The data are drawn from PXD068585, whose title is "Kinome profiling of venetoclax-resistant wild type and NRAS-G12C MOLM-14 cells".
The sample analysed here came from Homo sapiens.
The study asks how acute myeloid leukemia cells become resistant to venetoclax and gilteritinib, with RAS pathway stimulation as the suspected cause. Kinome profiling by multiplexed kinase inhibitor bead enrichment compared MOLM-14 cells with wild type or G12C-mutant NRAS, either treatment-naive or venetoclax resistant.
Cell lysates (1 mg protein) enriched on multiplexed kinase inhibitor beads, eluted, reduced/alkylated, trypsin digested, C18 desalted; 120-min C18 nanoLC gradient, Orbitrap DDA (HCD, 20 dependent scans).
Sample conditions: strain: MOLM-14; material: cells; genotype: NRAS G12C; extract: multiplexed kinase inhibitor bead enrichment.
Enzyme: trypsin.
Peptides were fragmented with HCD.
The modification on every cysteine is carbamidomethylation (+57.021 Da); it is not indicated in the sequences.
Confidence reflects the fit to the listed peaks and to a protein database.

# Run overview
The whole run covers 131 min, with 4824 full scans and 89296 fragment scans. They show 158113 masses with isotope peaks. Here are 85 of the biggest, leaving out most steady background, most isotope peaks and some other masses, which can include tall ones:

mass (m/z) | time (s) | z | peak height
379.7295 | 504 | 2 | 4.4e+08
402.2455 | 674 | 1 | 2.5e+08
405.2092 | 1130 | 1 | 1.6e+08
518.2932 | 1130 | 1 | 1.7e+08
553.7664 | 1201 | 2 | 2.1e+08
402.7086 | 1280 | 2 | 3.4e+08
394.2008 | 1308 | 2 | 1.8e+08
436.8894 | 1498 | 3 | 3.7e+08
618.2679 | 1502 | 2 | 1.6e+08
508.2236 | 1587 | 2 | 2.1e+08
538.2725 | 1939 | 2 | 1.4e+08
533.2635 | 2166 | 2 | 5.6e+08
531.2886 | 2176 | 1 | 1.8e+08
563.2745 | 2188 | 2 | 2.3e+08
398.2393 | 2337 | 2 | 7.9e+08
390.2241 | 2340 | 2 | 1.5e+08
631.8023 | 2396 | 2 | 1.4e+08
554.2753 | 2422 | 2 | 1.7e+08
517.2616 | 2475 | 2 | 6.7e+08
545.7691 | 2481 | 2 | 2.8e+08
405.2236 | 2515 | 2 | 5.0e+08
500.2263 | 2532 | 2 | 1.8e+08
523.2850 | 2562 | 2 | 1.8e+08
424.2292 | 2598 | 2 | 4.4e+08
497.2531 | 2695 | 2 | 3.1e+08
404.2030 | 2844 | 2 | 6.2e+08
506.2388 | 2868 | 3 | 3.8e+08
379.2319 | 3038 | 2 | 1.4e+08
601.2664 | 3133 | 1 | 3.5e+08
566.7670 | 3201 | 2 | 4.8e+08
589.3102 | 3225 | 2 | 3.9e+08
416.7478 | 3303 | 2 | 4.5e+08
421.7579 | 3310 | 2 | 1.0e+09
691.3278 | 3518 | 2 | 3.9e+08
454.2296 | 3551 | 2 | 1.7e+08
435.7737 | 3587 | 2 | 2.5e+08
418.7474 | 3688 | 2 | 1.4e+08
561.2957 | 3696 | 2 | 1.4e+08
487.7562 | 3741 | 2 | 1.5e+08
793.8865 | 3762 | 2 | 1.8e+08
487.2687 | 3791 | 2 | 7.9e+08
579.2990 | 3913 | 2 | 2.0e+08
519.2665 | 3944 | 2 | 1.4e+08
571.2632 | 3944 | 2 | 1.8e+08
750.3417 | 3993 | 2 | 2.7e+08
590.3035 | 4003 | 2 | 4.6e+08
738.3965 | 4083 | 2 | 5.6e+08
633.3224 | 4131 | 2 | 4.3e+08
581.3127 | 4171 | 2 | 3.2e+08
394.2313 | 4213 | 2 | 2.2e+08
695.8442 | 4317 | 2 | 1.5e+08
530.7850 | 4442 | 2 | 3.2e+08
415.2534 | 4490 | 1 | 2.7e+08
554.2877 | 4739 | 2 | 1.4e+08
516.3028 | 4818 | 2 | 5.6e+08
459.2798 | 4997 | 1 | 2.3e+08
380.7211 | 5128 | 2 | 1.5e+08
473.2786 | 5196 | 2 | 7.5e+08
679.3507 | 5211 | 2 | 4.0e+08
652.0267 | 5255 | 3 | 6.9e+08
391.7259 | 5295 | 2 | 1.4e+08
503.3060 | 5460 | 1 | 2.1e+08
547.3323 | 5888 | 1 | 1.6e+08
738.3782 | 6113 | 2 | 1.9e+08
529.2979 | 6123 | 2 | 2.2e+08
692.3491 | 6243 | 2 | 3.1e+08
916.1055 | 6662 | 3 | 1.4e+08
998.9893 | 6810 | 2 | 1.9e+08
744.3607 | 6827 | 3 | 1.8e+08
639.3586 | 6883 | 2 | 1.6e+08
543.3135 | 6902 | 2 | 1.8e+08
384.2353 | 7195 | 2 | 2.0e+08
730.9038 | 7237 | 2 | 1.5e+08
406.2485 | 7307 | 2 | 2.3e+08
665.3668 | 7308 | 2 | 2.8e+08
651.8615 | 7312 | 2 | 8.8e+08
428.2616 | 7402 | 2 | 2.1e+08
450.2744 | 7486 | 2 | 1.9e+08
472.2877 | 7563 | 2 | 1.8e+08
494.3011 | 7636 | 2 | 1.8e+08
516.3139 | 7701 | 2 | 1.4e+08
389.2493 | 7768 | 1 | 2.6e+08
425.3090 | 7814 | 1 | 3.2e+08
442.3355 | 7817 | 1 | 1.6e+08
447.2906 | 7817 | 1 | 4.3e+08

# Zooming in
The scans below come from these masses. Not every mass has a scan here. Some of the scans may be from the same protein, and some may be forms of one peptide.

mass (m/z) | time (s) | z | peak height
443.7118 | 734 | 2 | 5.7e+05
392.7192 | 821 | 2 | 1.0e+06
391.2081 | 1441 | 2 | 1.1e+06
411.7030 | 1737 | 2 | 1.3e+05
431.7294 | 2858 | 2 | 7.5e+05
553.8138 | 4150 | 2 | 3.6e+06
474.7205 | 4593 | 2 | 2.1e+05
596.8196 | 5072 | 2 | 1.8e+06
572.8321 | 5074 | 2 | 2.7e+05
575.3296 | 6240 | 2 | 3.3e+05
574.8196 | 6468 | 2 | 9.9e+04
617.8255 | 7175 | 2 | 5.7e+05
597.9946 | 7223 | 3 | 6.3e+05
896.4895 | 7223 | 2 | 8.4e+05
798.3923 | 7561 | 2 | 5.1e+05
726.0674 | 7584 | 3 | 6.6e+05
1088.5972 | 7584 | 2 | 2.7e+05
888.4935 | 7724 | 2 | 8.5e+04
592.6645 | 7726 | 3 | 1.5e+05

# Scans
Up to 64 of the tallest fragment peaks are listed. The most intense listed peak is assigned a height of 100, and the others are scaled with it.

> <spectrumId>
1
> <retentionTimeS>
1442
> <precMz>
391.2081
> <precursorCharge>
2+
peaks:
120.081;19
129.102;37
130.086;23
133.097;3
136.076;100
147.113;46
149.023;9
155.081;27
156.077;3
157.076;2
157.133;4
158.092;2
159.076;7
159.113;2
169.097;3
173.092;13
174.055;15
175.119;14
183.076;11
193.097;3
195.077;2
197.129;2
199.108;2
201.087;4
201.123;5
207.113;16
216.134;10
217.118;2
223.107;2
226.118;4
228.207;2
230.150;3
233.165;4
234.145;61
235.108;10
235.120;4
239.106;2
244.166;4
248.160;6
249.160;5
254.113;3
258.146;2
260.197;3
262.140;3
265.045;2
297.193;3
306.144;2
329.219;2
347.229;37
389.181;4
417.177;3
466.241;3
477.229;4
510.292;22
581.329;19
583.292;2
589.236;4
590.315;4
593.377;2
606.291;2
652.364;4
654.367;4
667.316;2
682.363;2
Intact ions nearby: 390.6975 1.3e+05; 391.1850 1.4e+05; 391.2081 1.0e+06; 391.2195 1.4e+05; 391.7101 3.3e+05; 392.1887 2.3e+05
Ranked matches:
1. EAAYLSK [high]
Interpreted peaks: 147.113 y1 +K, 234.145 y2 +S, 347.229 y3 +L, 510.292 y4 +Y, 581.329 y5 +A, 652.364 y6 +A, 201.087 b2 +EA, 129.102 y1-H2O, 130.086 y1-NH3, 216.134 y2-H2O, 217.118 y2-NH3, 329.219 y3-H2O, 183.076 b2-H2O, 254.113 b3-H2O, 417.177 b4-H2O, 173.092 a2, 201.123 int(LS), 207.113 int(AY-CO), 235.108 int(AY), 306.144 int(AAY), 136.076 imm. Y

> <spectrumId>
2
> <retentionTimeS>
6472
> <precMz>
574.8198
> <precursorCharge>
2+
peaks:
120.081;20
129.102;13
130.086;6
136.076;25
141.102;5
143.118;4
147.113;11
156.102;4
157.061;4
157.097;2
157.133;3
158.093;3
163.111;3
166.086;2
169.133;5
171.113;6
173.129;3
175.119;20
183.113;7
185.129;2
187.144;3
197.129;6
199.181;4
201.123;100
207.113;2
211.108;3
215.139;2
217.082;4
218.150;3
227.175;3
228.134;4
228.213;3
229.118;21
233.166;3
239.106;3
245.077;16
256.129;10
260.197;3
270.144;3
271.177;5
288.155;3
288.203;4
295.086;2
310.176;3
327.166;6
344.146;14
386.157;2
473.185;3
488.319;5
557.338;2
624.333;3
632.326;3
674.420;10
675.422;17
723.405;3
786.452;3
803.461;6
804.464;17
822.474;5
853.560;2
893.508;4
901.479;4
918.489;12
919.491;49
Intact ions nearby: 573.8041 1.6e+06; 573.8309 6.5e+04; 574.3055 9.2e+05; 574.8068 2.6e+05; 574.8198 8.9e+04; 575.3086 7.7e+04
Ranked matches:
1. (+42.01)-NVAVVNSLYK [fairly high]
Interpreted peaks: 147.113 y1 +K, 310.176 y2 +Y, 624.333 y5 +NSL, 723.405 y6 +V, 822.474 y7 +V, 893.508 y8 +A, 157.061 b1 +(+42.01)-N, 256.129 b2 +V, 327.166 b3 +A, 129.102 y1-H2O, 130.086 y1-NH3, 804.464 y7-H2O, 239.106 b2-NH3, 228.134 a2, 136.076 imm. Y

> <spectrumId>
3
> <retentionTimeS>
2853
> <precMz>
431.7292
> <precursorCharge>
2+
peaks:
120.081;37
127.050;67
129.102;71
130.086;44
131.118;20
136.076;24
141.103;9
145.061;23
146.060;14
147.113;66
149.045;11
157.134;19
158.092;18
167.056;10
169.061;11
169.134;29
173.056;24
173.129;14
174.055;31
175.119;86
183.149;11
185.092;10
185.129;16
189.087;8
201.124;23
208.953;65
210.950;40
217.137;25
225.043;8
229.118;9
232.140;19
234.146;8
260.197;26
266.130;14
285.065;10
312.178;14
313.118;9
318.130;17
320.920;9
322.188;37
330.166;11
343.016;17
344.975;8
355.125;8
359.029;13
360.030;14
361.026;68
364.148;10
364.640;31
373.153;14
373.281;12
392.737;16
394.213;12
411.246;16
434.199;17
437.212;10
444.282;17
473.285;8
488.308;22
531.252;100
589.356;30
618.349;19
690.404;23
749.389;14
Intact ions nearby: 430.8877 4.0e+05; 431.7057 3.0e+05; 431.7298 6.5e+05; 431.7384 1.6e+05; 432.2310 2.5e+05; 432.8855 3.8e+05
Ranked matches:
1. GDTTDLLK [high]
Interpreted peaks: 147.113 y1 +K, 260.197 y2 +L, 373.281 y3 +L, 488.308 y4 +D, 589.356 y5 +T, 690.404 y6 +T, 173.056 b2 +GD, 129.102 y1-H2O, 130.086 y1-NH3, 394.213 y7-H2O²⁺, 145.061 a2

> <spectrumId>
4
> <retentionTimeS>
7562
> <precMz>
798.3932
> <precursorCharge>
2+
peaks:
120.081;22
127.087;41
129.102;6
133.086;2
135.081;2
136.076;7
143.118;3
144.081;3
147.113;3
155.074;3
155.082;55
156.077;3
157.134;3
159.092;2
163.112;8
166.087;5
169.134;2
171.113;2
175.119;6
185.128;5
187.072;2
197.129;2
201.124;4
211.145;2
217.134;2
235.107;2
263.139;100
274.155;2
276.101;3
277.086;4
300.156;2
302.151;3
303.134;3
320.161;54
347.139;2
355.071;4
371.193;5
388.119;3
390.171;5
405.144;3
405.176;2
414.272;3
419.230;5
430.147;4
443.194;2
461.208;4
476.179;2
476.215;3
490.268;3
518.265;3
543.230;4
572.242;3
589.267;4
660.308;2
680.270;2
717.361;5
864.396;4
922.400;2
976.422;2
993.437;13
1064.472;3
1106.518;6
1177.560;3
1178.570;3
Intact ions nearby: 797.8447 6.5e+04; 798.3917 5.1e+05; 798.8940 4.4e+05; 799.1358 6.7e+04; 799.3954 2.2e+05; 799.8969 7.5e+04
Ranked matches:
1. LAADFAQM(+15.99)ELAVGPF [high]
Interpreted peaks: 166.087 y1 +F, 263.139 y2 +P, 320.161 y3 +G, 419.230 y4 +V, 490.268 y5 +A, 185.128 b2 +LA, 371.193 b4 +AD, 518.265 b5 +F, 717.361 b7 +AQ, 864.396 b8 +M(+15.99), 993.437 b9 +E, 1106.518 b10 +L, 1177.560 b11 +A, 302.151 y3-H2O, 976.422 b9-NH3, 157.134 a2, 127.087 int(GP-CO), 143.118 int(AV-CO), 155.082 int(GP), 171.113 int(AV), 187.072 int(AD), 276.101 int(QM(+15.99)), 277.086 int(M(+15.99)E), 347.139 int(AQM(+15.99)), 390.171 int(M(+15.99)EL), 405.144 int(QM(+15.99)E), 405.176 int(AADF), 461.208 int(M(+15.99)ELA), 476.179 int(AQM(+15.99)E), 120.081 imm. F, 1178.570 b11 M+1

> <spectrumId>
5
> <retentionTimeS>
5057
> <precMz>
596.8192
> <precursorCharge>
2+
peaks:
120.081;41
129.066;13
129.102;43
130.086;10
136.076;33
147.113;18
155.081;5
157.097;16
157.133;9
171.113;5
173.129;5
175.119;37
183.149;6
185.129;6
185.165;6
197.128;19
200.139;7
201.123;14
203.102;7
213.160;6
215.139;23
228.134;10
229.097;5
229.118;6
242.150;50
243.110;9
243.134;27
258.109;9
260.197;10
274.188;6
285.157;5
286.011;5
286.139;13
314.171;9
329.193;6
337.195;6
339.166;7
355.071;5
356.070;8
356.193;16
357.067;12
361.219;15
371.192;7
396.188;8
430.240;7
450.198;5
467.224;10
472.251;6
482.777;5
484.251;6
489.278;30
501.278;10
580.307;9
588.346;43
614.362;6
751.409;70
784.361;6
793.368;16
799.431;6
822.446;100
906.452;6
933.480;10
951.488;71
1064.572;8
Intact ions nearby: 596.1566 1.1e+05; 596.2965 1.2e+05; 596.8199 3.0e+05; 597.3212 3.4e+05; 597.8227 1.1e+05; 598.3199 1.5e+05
Ranked matches:
1. GALEAYVQSVR [high]
Interpreted peaks: 175.119 y1 +R, 274.188 y2 +V, 361.219 y3 +S, 489.278 y4 +Q, 588.346 y5 +V, 751.409 y6 +Y, 822.446 y7 +A, 951.488 y8 +E, 1064.572 y9 +L, 129.066 b2 +GA, 242.150 b3 +L, 371.192 b4 +E, 472.251 y4-NH3, 933.480 y8-H2O, 157.133 int(AL-CO), 185.129 int(AL), 200.139 int(VQ-CO), 215.139 int(LE-CO), 228.134 int(VQ), 243.134 int(LE), 314.171 int(ALE), 136.076 imm. Y

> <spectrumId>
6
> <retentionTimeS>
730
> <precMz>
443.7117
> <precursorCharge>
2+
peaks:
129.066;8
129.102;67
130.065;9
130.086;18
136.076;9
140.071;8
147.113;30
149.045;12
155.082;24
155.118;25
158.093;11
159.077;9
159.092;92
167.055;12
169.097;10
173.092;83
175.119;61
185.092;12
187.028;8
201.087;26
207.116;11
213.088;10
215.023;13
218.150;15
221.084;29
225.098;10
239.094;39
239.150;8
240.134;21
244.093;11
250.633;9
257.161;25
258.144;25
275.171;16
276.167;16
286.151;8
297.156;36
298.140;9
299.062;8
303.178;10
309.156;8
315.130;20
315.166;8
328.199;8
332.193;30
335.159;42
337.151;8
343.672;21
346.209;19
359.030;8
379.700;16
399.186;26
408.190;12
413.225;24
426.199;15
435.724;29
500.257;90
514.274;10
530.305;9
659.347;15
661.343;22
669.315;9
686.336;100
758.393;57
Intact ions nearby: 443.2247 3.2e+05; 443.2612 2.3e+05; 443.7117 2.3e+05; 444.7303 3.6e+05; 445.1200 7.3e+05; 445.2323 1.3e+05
Ranked matches:
1. AEWSHTR [high]
Interpreted peaks: 175.119 y1 +R, 276.167 y2 +T, 413.225 y3 +H, 500.257 y4 +S, 250.633 y4²⁺, 686.336 y5 +W, 343.672 y5²⁺, 408.190 y6²⁺ +E, 201.087 b2 +AE, 158.093 y1-NH3, 669.315 y5-NH3, 335.159 y5-NH3²⁺, 399.186 y6-H2O²⁺, 173.092 a2, 225.098 int(SH), 159.092 imm. W

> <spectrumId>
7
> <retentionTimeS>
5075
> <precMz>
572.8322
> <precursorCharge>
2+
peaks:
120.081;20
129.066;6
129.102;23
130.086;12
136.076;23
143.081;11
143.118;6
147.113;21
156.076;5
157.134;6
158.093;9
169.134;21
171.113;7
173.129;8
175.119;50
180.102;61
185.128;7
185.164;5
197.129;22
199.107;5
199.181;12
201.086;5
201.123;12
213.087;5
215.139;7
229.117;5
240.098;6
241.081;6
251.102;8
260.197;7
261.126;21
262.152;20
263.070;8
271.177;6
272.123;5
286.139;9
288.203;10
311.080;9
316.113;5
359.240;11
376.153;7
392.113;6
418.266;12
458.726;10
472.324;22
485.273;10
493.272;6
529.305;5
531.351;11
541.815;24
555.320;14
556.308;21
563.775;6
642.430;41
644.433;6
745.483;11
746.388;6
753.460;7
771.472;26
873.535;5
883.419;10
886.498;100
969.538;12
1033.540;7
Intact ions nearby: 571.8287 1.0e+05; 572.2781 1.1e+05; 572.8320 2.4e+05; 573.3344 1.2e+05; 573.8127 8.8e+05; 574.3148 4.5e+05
Ranked matches:
1. AAEQTIISALK [fairly high]
Interpreted peaks: 147.113 y1 +K, 260.197 y2 +L, 418.266 y4 +SA, 531.351 y5 +I, 644.433 y6 +I, 745.483 y7 +T, 873.535 y8 +Q, 143.081 b2 +AA, 272.123 b3 +E, 129.102 y1-H2O, 130.086 y1-NH3

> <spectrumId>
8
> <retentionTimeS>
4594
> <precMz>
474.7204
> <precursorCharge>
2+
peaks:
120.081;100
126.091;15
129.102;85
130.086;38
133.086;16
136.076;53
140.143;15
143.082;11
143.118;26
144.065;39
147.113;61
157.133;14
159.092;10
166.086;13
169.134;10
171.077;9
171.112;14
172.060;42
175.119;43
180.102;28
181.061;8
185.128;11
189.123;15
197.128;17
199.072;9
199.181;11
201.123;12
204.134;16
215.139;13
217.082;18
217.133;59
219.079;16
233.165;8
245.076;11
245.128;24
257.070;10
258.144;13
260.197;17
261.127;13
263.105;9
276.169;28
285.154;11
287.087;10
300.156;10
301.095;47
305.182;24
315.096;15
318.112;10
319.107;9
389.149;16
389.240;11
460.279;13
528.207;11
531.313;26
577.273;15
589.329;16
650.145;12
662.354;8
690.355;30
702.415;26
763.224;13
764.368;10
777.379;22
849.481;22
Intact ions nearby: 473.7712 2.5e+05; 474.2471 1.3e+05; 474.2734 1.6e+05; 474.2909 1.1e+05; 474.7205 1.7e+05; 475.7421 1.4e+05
Ranked matches: no reliable match

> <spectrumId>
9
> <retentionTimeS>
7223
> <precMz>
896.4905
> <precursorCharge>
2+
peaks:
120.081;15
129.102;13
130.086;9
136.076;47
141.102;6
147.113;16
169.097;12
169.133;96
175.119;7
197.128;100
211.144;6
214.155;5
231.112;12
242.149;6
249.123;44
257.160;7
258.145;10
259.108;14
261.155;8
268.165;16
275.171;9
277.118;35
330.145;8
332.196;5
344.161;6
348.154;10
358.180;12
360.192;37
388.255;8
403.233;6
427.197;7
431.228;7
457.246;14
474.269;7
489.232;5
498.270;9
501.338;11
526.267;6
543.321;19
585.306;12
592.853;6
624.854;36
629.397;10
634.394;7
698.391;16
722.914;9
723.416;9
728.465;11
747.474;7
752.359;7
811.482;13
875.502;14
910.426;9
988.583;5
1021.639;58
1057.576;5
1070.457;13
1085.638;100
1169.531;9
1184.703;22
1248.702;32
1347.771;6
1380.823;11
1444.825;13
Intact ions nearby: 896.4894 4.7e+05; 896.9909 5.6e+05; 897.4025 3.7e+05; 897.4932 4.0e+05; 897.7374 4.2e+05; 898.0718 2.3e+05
Ranked matches:
1. EFAPVYPIM(+15.99)VQLLQK [high]
Interpreted peaks: 147.113 y1 +K, 275.171 y2 +Q, 388.255 y3 +L, 501.338 y4 +L, 629.397 y5 +Q, 728.465 y6 +V, 875.502 y7 +M(+15.99), 988.583 y8 +I, 1085.638 y9 +P, 543.321 y9²⁺, 1248.702 y10 +Y, 624.854 y10²⁺, 1347.771 y11 +V, 1444.825 y12 +P, 722.914 y12²⁺, 277.118 b2 +EF, 348.154 b3 +A, 129.102 y1-H2O, 130.086 y1-NH3, 257.160 y2-H2O, 258.145 y2-NH3, 1021.639 y9-CH4SO, 1184.703 y10-CH4SO, 592.853 y10-CH4SO²⁺, 1380.823 y12-CH4SO, 259.108 b2-H2O, 330.145 b3-H2O, 427.197 b4-H2O, 526.267 b5-H2O, 249.123 a2, 141.102 int(AP-CO), 169.097 int(AP), 169.133 int(PV-CO), 197.128 int(PV), 211.144 int(PI), 214.155 int(QL-CO), 242.149 int(QL), 268.165 int(APV), 358.180 int(PIM(+15.99)), 360.192 int(PVY), 431.228 int(APVY), 457.246 int(PVYP), 585.306 int(PIM(+15.99)VQ), 698.391 int(PIM(+15.99)VQL), 120.081 imm. F, 136.076 imm. Y, 723.416 y12²⁺ M+1
Apparently also in the isolation window: YTNLSYIGEGAYGMVCSAYDNVNK [z=3] - 261.155 y2, 474.269 y4, 752.359 y6, 910.426 y8, 1070.457 y9, 1169.531 y10

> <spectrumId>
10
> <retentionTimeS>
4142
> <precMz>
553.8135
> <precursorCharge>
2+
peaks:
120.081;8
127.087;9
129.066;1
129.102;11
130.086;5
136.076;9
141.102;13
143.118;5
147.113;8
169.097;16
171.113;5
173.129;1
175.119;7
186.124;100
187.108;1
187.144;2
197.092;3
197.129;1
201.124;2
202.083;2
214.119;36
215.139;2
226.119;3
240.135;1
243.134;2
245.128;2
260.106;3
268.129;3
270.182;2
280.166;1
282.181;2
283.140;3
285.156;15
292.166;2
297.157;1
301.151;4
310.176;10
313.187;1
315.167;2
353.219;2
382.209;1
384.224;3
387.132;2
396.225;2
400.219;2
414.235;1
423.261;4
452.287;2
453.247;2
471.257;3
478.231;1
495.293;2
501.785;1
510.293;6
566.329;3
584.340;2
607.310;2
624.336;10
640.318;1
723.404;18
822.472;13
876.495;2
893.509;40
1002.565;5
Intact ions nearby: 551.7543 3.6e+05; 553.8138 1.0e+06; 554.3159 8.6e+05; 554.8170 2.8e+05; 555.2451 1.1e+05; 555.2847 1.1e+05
Compared with scan 2, the neutral mass is about 42.01 Da lighter. Recurring here: scan 2's y1, y2, y5, y6, y7 and y8. Moved by the same mass: that scan's b2 to 214.119, b3 to 285.156.
Ranked matches:
1. NVAVVNSLYK [high]
Interpreted peaks: 147.113 y1 +K, 310.176 y2 +Y, 423.261 y3 +L, 510.293 y4 +S, 624.336 y5 +N, 723.404 y6 +V, 822.472 y7 +V, 893.509 y8 +A, 214.119 b2 +NV, 285.156 b3 +A, 384.224 b4 +V, 129.102 y1-H2O, 130.086 y1-NH3, 292.166 y2-H2O, 607.310 y5-NH3, 197.092 b2-NH3, 268.129 b3-NH3, 186.124 a2, 143.118 int(VA-CO), 171.113 int(VA), 173.129 int(SL-CO), 201.124 int(SL), 202.083 int(NS), 270.182 int(VAV), 283.140 int(VNS-H2O), 297.157 int(NSL-H2O), 301.151 int(VNS), 313.187 int(VVN), 315.167 int(NSL), 400.219 int(VVNS), 414.235 int(VNSL), 478.231 int(NSLY), 136.076 imm. Y

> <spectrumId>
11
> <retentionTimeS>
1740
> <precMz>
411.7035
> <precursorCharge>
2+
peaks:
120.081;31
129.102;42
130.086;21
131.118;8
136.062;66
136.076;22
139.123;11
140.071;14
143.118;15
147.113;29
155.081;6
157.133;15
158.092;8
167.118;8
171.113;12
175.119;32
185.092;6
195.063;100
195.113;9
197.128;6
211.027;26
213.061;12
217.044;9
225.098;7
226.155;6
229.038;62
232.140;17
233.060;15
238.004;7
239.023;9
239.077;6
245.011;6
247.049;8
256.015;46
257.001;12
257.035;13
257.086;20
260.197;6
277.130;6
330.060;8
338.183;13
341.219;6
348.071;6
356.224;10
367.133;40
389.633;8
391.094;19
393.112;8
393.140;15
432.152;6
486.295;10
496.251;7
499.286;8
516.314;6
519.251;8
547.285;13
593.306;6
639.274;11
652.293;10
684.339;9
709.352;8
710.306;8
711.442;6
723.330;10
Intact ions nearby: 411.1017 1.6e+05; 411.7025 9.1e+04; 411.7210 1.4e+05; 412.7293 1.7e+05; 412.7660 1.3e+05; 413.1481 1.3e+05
Ranked matches:
1. VAAEDW(+3.99)K [very low]
2. VAGKCCK [very low]
Interpreted peaks, assuming the first: 147.113 y1 +K, 652.293 y5, 723.330 y6 +A, 171.113 b2 +VA, 129.102 y1-H2O, 130.086 y1-NH3, 143.118 a2

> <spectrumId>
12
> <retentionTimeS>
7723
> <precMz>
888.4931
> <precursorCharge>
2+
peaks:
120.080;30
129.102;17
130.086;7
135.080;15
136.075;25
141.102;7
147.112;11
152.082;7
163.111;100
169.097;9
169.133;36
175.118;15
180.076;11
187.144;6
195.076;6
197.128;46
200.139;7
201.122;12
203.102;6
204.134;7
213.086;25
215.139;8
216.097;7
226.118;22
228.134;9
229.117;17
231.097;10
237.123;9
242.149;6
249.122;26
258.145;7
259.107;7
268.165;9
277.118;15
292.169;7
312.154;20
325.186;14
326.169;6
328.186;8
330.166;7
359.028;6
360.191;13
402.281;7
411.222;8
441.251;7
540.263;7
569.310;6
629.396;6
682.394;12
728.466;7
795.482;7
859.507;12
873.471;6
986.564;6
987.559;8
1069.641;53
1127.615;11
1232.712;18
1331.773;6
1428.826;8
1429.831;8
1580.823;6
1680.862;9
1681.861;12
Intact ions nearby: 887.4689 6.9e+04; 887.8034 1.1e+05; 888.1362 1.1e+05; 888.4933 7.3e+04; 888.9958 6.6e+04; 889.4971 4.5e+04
Relative to scan 9, the neutral mass is about 15.99 Da lighter. Shared peaks include scan 9's b2, y1, y5 and y6. Moved by the same mass: that scan's y7 to 859.507, y9 to 1069.641, y10 to 1232.712, y11 to 1331.773, y12 to 1428.826.
Ranked matches:
1. EFAPVYPIMVQLLQK [high]
Interpreted peaks: 147.112 y1 +K, 629.396 y5, 728.466 y6 +V, 859.507 y7 +M, 1069.641 y9 +PI, 1232.712 y10 +Y, 1331.773 y11 +V, 1428.826 y12 +P, 277.118 b2 +EF, 129.102 y1-H2O, 130.086 y1-NH3, 258.145 y2-NH3, 259.107 b2-H2O, 249.122 a2, 268.165 int(APV), 360.191 int(PVY), 441.251 int(PIMV), 569.310 int(PIMVQ), 682.394 int(PIMVQL), 120.080 imm. F, 136.075 imm. Y, 1429.831 y12 M+1

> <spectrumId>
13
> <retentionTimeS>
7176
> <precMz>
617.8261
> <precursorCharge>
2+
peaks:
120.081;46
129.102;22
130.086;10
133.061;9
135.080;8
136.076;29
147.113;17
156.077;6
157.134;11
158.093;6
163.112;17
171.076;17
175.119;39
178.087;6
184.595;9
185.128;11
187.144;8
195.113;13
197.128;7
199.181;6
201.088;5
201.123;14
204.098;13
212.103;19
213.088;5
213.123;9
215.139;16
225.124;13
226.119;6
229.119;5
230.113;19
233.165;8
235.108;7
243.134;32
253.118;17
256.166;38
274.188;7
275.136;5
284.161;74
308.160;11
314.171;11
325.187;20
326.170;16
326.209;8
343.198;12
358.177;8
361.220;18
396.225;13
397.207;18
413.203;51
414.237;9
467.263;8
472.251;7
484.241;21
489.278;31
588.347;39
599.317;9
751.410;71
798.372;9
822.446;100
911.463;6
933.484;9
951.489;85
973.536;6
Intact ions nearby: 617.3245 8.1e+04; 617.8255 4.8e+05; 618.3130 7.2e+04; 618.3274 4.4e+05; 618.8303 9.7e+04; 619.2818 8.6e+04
Against scan 5, this peptide measures about 42.01 Da heavier. Recurring here: scan 5's y1, y2, y3, y4, y5, y6, y7 and y8. Shifted by that mass: scan 5's b2 to 171.076, b3 to 284.161, b4 to 413.203.
Ranked matches:
1. (+42.01)-GALEAYVQSVR [fairly high]
Interpreted peaks: 175.119 y1 +R, 274.188 y2 +V, 361.220 y3 +S, 489.278 y4 +Q, 588.347 y5 +V, 751.410 y6 +Y, 822.446 y7 +A, 951.489 y8 +E, 171.076 b2 +(+42.01)-GA, 284.161 b3 +L, 413.203 b4 +E, 484.241 b5 +A, 158.093 y1-NH3, 472.251 y4-NH3, 933.484 y8-H2O, 256.166 a3, 157.134 int(AL-CO), 185.128 int(AL), 201.088 int(EA), 215.139 int(LE-CO), 225.124 int(LE-H2O), 235.108 int(AY), 243.134 int(LE), 314.171 int(ALE), 414.237 int(VQSV), 136.076 imm. Y

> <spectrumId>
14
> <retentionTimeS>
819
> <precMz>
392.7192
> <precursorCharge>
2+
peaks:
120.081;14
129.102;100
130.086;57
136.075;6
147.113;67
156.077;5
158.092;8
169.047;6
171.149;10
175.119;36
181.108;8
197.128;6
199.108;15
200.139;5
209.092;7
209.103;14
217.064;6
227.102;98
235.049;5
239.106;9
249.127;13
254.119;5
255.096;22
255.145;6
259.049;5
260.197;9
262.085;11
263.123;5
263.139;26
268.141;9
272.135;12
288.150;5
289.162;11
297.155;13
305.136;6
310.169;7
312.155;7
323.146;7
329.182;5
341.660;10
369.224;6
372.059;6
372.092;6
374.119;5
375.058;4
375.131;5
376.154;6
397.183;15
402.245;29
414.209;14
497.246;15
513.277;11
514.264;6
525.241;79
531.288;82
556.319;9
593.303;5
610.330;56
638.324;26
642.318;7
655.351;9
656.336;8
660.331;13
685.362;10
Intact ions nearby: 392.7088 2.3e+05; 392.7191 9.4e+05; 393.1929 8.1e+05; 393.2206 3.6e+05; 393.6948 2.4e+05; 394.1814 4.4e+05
Ranked matches: unknown

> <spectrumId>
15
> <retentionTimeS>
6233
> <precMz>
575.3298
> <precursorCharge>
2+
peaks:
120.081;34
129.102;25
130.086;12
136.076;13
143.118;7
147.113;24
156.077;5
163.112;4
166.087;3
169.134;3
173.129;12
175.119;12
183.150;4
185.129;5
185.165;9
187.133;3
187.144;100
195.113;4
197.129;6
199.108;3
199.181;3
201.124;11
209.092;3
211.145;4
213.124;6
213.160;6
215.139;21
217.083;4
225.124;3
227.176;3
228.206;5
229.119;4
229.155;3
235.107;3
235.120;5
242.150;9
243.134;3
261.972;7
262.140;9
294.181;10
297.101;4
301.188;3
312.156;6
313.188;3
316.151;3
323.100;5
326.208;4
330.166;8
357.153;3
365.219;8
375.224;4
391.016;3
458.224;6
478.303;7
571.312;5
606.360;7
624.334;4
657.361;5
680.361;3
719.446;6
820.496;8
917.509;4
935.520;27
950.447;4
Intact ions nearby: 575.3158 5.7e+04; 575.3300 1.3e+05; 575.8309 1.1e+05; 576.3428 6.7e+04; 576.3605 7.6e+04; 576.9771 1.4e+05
Ranked matches:
1. TLDTIQLAFK [high]
Interpreted peaks: 147.113 y1 +K, 294.181 y2 +F, 365.219 y3 +A, 478.303 y4 +L, 606.360 y5 +Q, 719.446 y6 +I, 820.496 y7 +T, 935.520 y8 +D, 215.139 b2 +TL, 330.166 b3 +D, 129.102 y1-H2O, 130.086 y1-NH3, 917.509 y8-H2O, 197.129 b2-H2O, 312.156 b3-H2O, 187.144 a2, 185.129 int(LA), 201.124 int(LD-CO), 217.083 int(DT), 229.119 int(LD), 242.150 int(IQ), 313.188 int(QLA), 458.224 int(DTIQ), 120.081 imm. F

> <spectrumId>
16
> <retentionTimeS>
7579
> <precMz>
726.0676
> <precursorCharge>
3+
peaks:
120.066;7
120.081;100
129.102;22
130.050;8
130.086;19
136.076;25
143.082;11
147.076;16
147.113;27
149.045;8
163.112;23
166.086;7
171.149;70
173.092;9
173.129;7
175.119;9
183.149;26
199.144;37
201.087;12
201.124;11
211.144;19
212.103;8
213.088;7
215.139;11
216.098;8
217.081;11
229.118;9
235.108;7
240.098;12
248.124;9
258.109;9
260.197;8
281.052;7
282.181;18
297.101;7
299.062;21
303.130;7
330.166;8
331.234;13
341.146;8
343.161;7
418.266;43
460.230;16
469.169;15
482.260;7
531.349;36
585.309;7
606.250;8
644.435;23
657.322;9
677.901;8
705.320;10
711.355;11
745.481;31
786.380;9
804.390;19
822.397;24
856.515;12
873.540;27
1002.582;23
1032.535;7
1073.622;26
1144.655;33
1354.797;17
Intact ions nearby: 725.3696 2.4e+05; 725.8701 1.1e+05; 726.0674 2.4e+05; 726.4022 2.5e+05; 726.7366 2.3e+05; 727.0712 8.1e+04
Relative to scan 7, the neutral mass is about 1031.53 Da heavier. The peaks in common include scan 7's y1, y2, y4, y5, y6, y7 and y8.
Ranked matches:
1. VVSSQSSFPLAAEQTIISALK [high]
Interpreted peaks: 147.113 y1 +K, 260.197 y2 +L, 331.234 y3 +A, 418.266 y4 +S, 531.349 y5 +I, 644.435 y6 +I, 745.481 y7 +T, 873.540 y8 +Q, 1002.582 y9 +E, 1073.622 y10 +A, 1144.655 y11 +A, 1354.797 y13 +PL, 677.901 y13²⁺, 199.144 b2 +VV, 822.397 b8, 1032.535 b10 +PL, 129.102 y1-H2O, 130.086 y1-NH3, 201.124 y4-NH3²⁺, 856.515 y8-NH3, 657.322 b7-H2O, 804.390 b8-H2O, 171.149 a2, 143.082 int(AA), 173.092 int(AE-CO), 183.149 int(PL-CO), 201.087 int(AE), 211.144 int(PL), 215.139 int(TI), 216.098 int(SQ), 235.108 int(SF), 240.098 int(EQ-H2O), 258.109 int(EQ), 282.181 int(PLA), 303.130 int(SSQ), 482.260 int(PLAAE), 120.081 imm. F

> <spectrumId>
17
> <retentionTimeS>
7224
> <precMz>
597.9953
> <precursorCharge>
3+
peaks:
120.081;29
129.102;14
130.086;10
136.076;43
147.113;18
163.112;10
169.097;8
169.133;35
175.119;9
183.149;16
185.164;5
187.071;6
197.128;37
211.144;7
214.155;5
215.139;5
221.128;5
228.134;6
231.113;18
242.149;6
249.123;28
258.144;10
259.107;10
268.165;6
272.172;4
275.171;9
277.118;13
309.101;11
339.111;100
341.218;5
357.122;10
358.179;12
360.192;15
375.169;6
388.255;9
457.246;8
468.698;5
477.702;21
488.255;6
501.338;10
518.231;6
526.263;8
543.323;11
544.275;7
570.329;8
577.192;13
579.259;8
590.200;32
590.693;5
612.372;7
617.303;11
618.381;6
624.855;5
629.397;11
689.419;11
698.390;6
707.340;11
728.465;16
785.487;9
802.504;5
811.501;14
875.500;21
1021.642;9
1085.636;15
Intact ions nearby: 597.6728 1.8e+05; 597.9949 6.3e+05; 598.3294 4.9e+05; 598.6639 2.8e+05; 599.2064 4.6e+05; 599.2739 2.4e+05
Same neutral mass as scan 9, in a different charge state and at about the same time. Recurring here: that scan's y3, y4, y5, y6, y7, y9, y9²⁺ and y10²⁺.
Ranked matches:
1. EFAPVYPIM(+15.99)VQLLQK [high]
Interpreted peaks: 147.113 y1 +K, 275.171 y2 +Q, 388.255 y3 +L, 501.338 y4 +L, 629.397 y5 +Q, 728.465 y6 +V, 875.500 y7 +M(+15.99), 1085.636 y9 +PI, 543.323 y9²⁺, 624.855 y10²⁺ +Y, 277.118 b2 +EF, 544.275 b5 +APV, 707.340 b6 +Y, 129.102 y1-H2O, 130.086 y1-NH3, 258.144 y2-NH3, 612.372 y5-NH3, 811.501 y7-CH4SO, 1021.642 y9-CH4SO, 259.107 b2-H2O, 526.263 b5-H2O, 249.123 a2, 268.165 int(APV), 341.218 int(VQL), 358.179 int(PIM(+15.99)), 360.192 int(PVY), 375.169 int(M(+15.99)VQ), 457.246 int(PVYP), 488.255 int(IM(+15.99)VQ), 570.329 int(PVYPI), 698.390 int(PIM(+15.99)VQL), 120.081 imm. F, 136.076 imm. Y

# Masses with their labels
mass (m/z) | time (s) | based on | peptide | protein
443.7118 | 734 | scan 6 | AEWSHTR | COG5
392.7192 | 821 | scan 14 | unknown | -
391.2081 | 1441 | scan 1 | EAAYLSK | COG5
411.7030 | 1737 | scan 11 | VAAEDW(+3.99)K (only a guess) | IGHA1 (or a close relative), if the peptide is right
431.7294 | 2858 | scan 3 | GDTTDLLK | ZW10
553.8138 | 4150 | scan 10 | NVAVVNSLYK | COG5
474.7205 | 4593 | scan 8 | unknown | -
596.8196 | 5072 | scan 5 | GALEAYVQSVR | COG5
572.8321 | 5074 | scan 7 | AAEQTIISALK | COG5
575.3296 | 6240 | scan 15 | TLDTIQLAFK | LPCAT1
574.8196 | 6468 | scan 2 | (+42.01)-NVAVVNSLYK | COG5
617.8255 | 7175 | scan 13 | (+42.01)-GALEAYVQSVR | COG5
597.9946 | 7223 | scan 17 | EFAPVYPIM(+15.99)VQLLQK | COG5
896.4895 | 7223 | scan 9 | EFAPVYPIM(+15.99)VQLLQK | COG5
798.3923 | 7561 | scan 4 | LAADFAQM(+15.99)ELAVGPF | COG5
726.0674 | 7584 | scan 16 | VVSSQSSFPLAAEQTIISALK | COG5
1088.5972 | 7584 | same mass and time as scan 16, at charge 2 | VVSSQSSFPLAAEQTIISALK | COG5
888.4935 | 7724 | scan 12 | EFAPVYPIMVQLLQK | COG5
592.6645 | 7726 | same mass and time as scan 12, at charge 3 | EFAPVYPIMVQLLQK | COG5

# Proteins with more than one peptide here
- Scans 1, 2, 4, 5, 6, 7, 9, 10, 12, 13, 16 and 17: 8 peptides of Conserved oligomeric Golgi complex subunit 5 (COG5, Q9UP83). These scans cover residues 482-488, 577-586, 594-614, 722-736, 798-804, 824-834 and 840-854 of its 860 residues.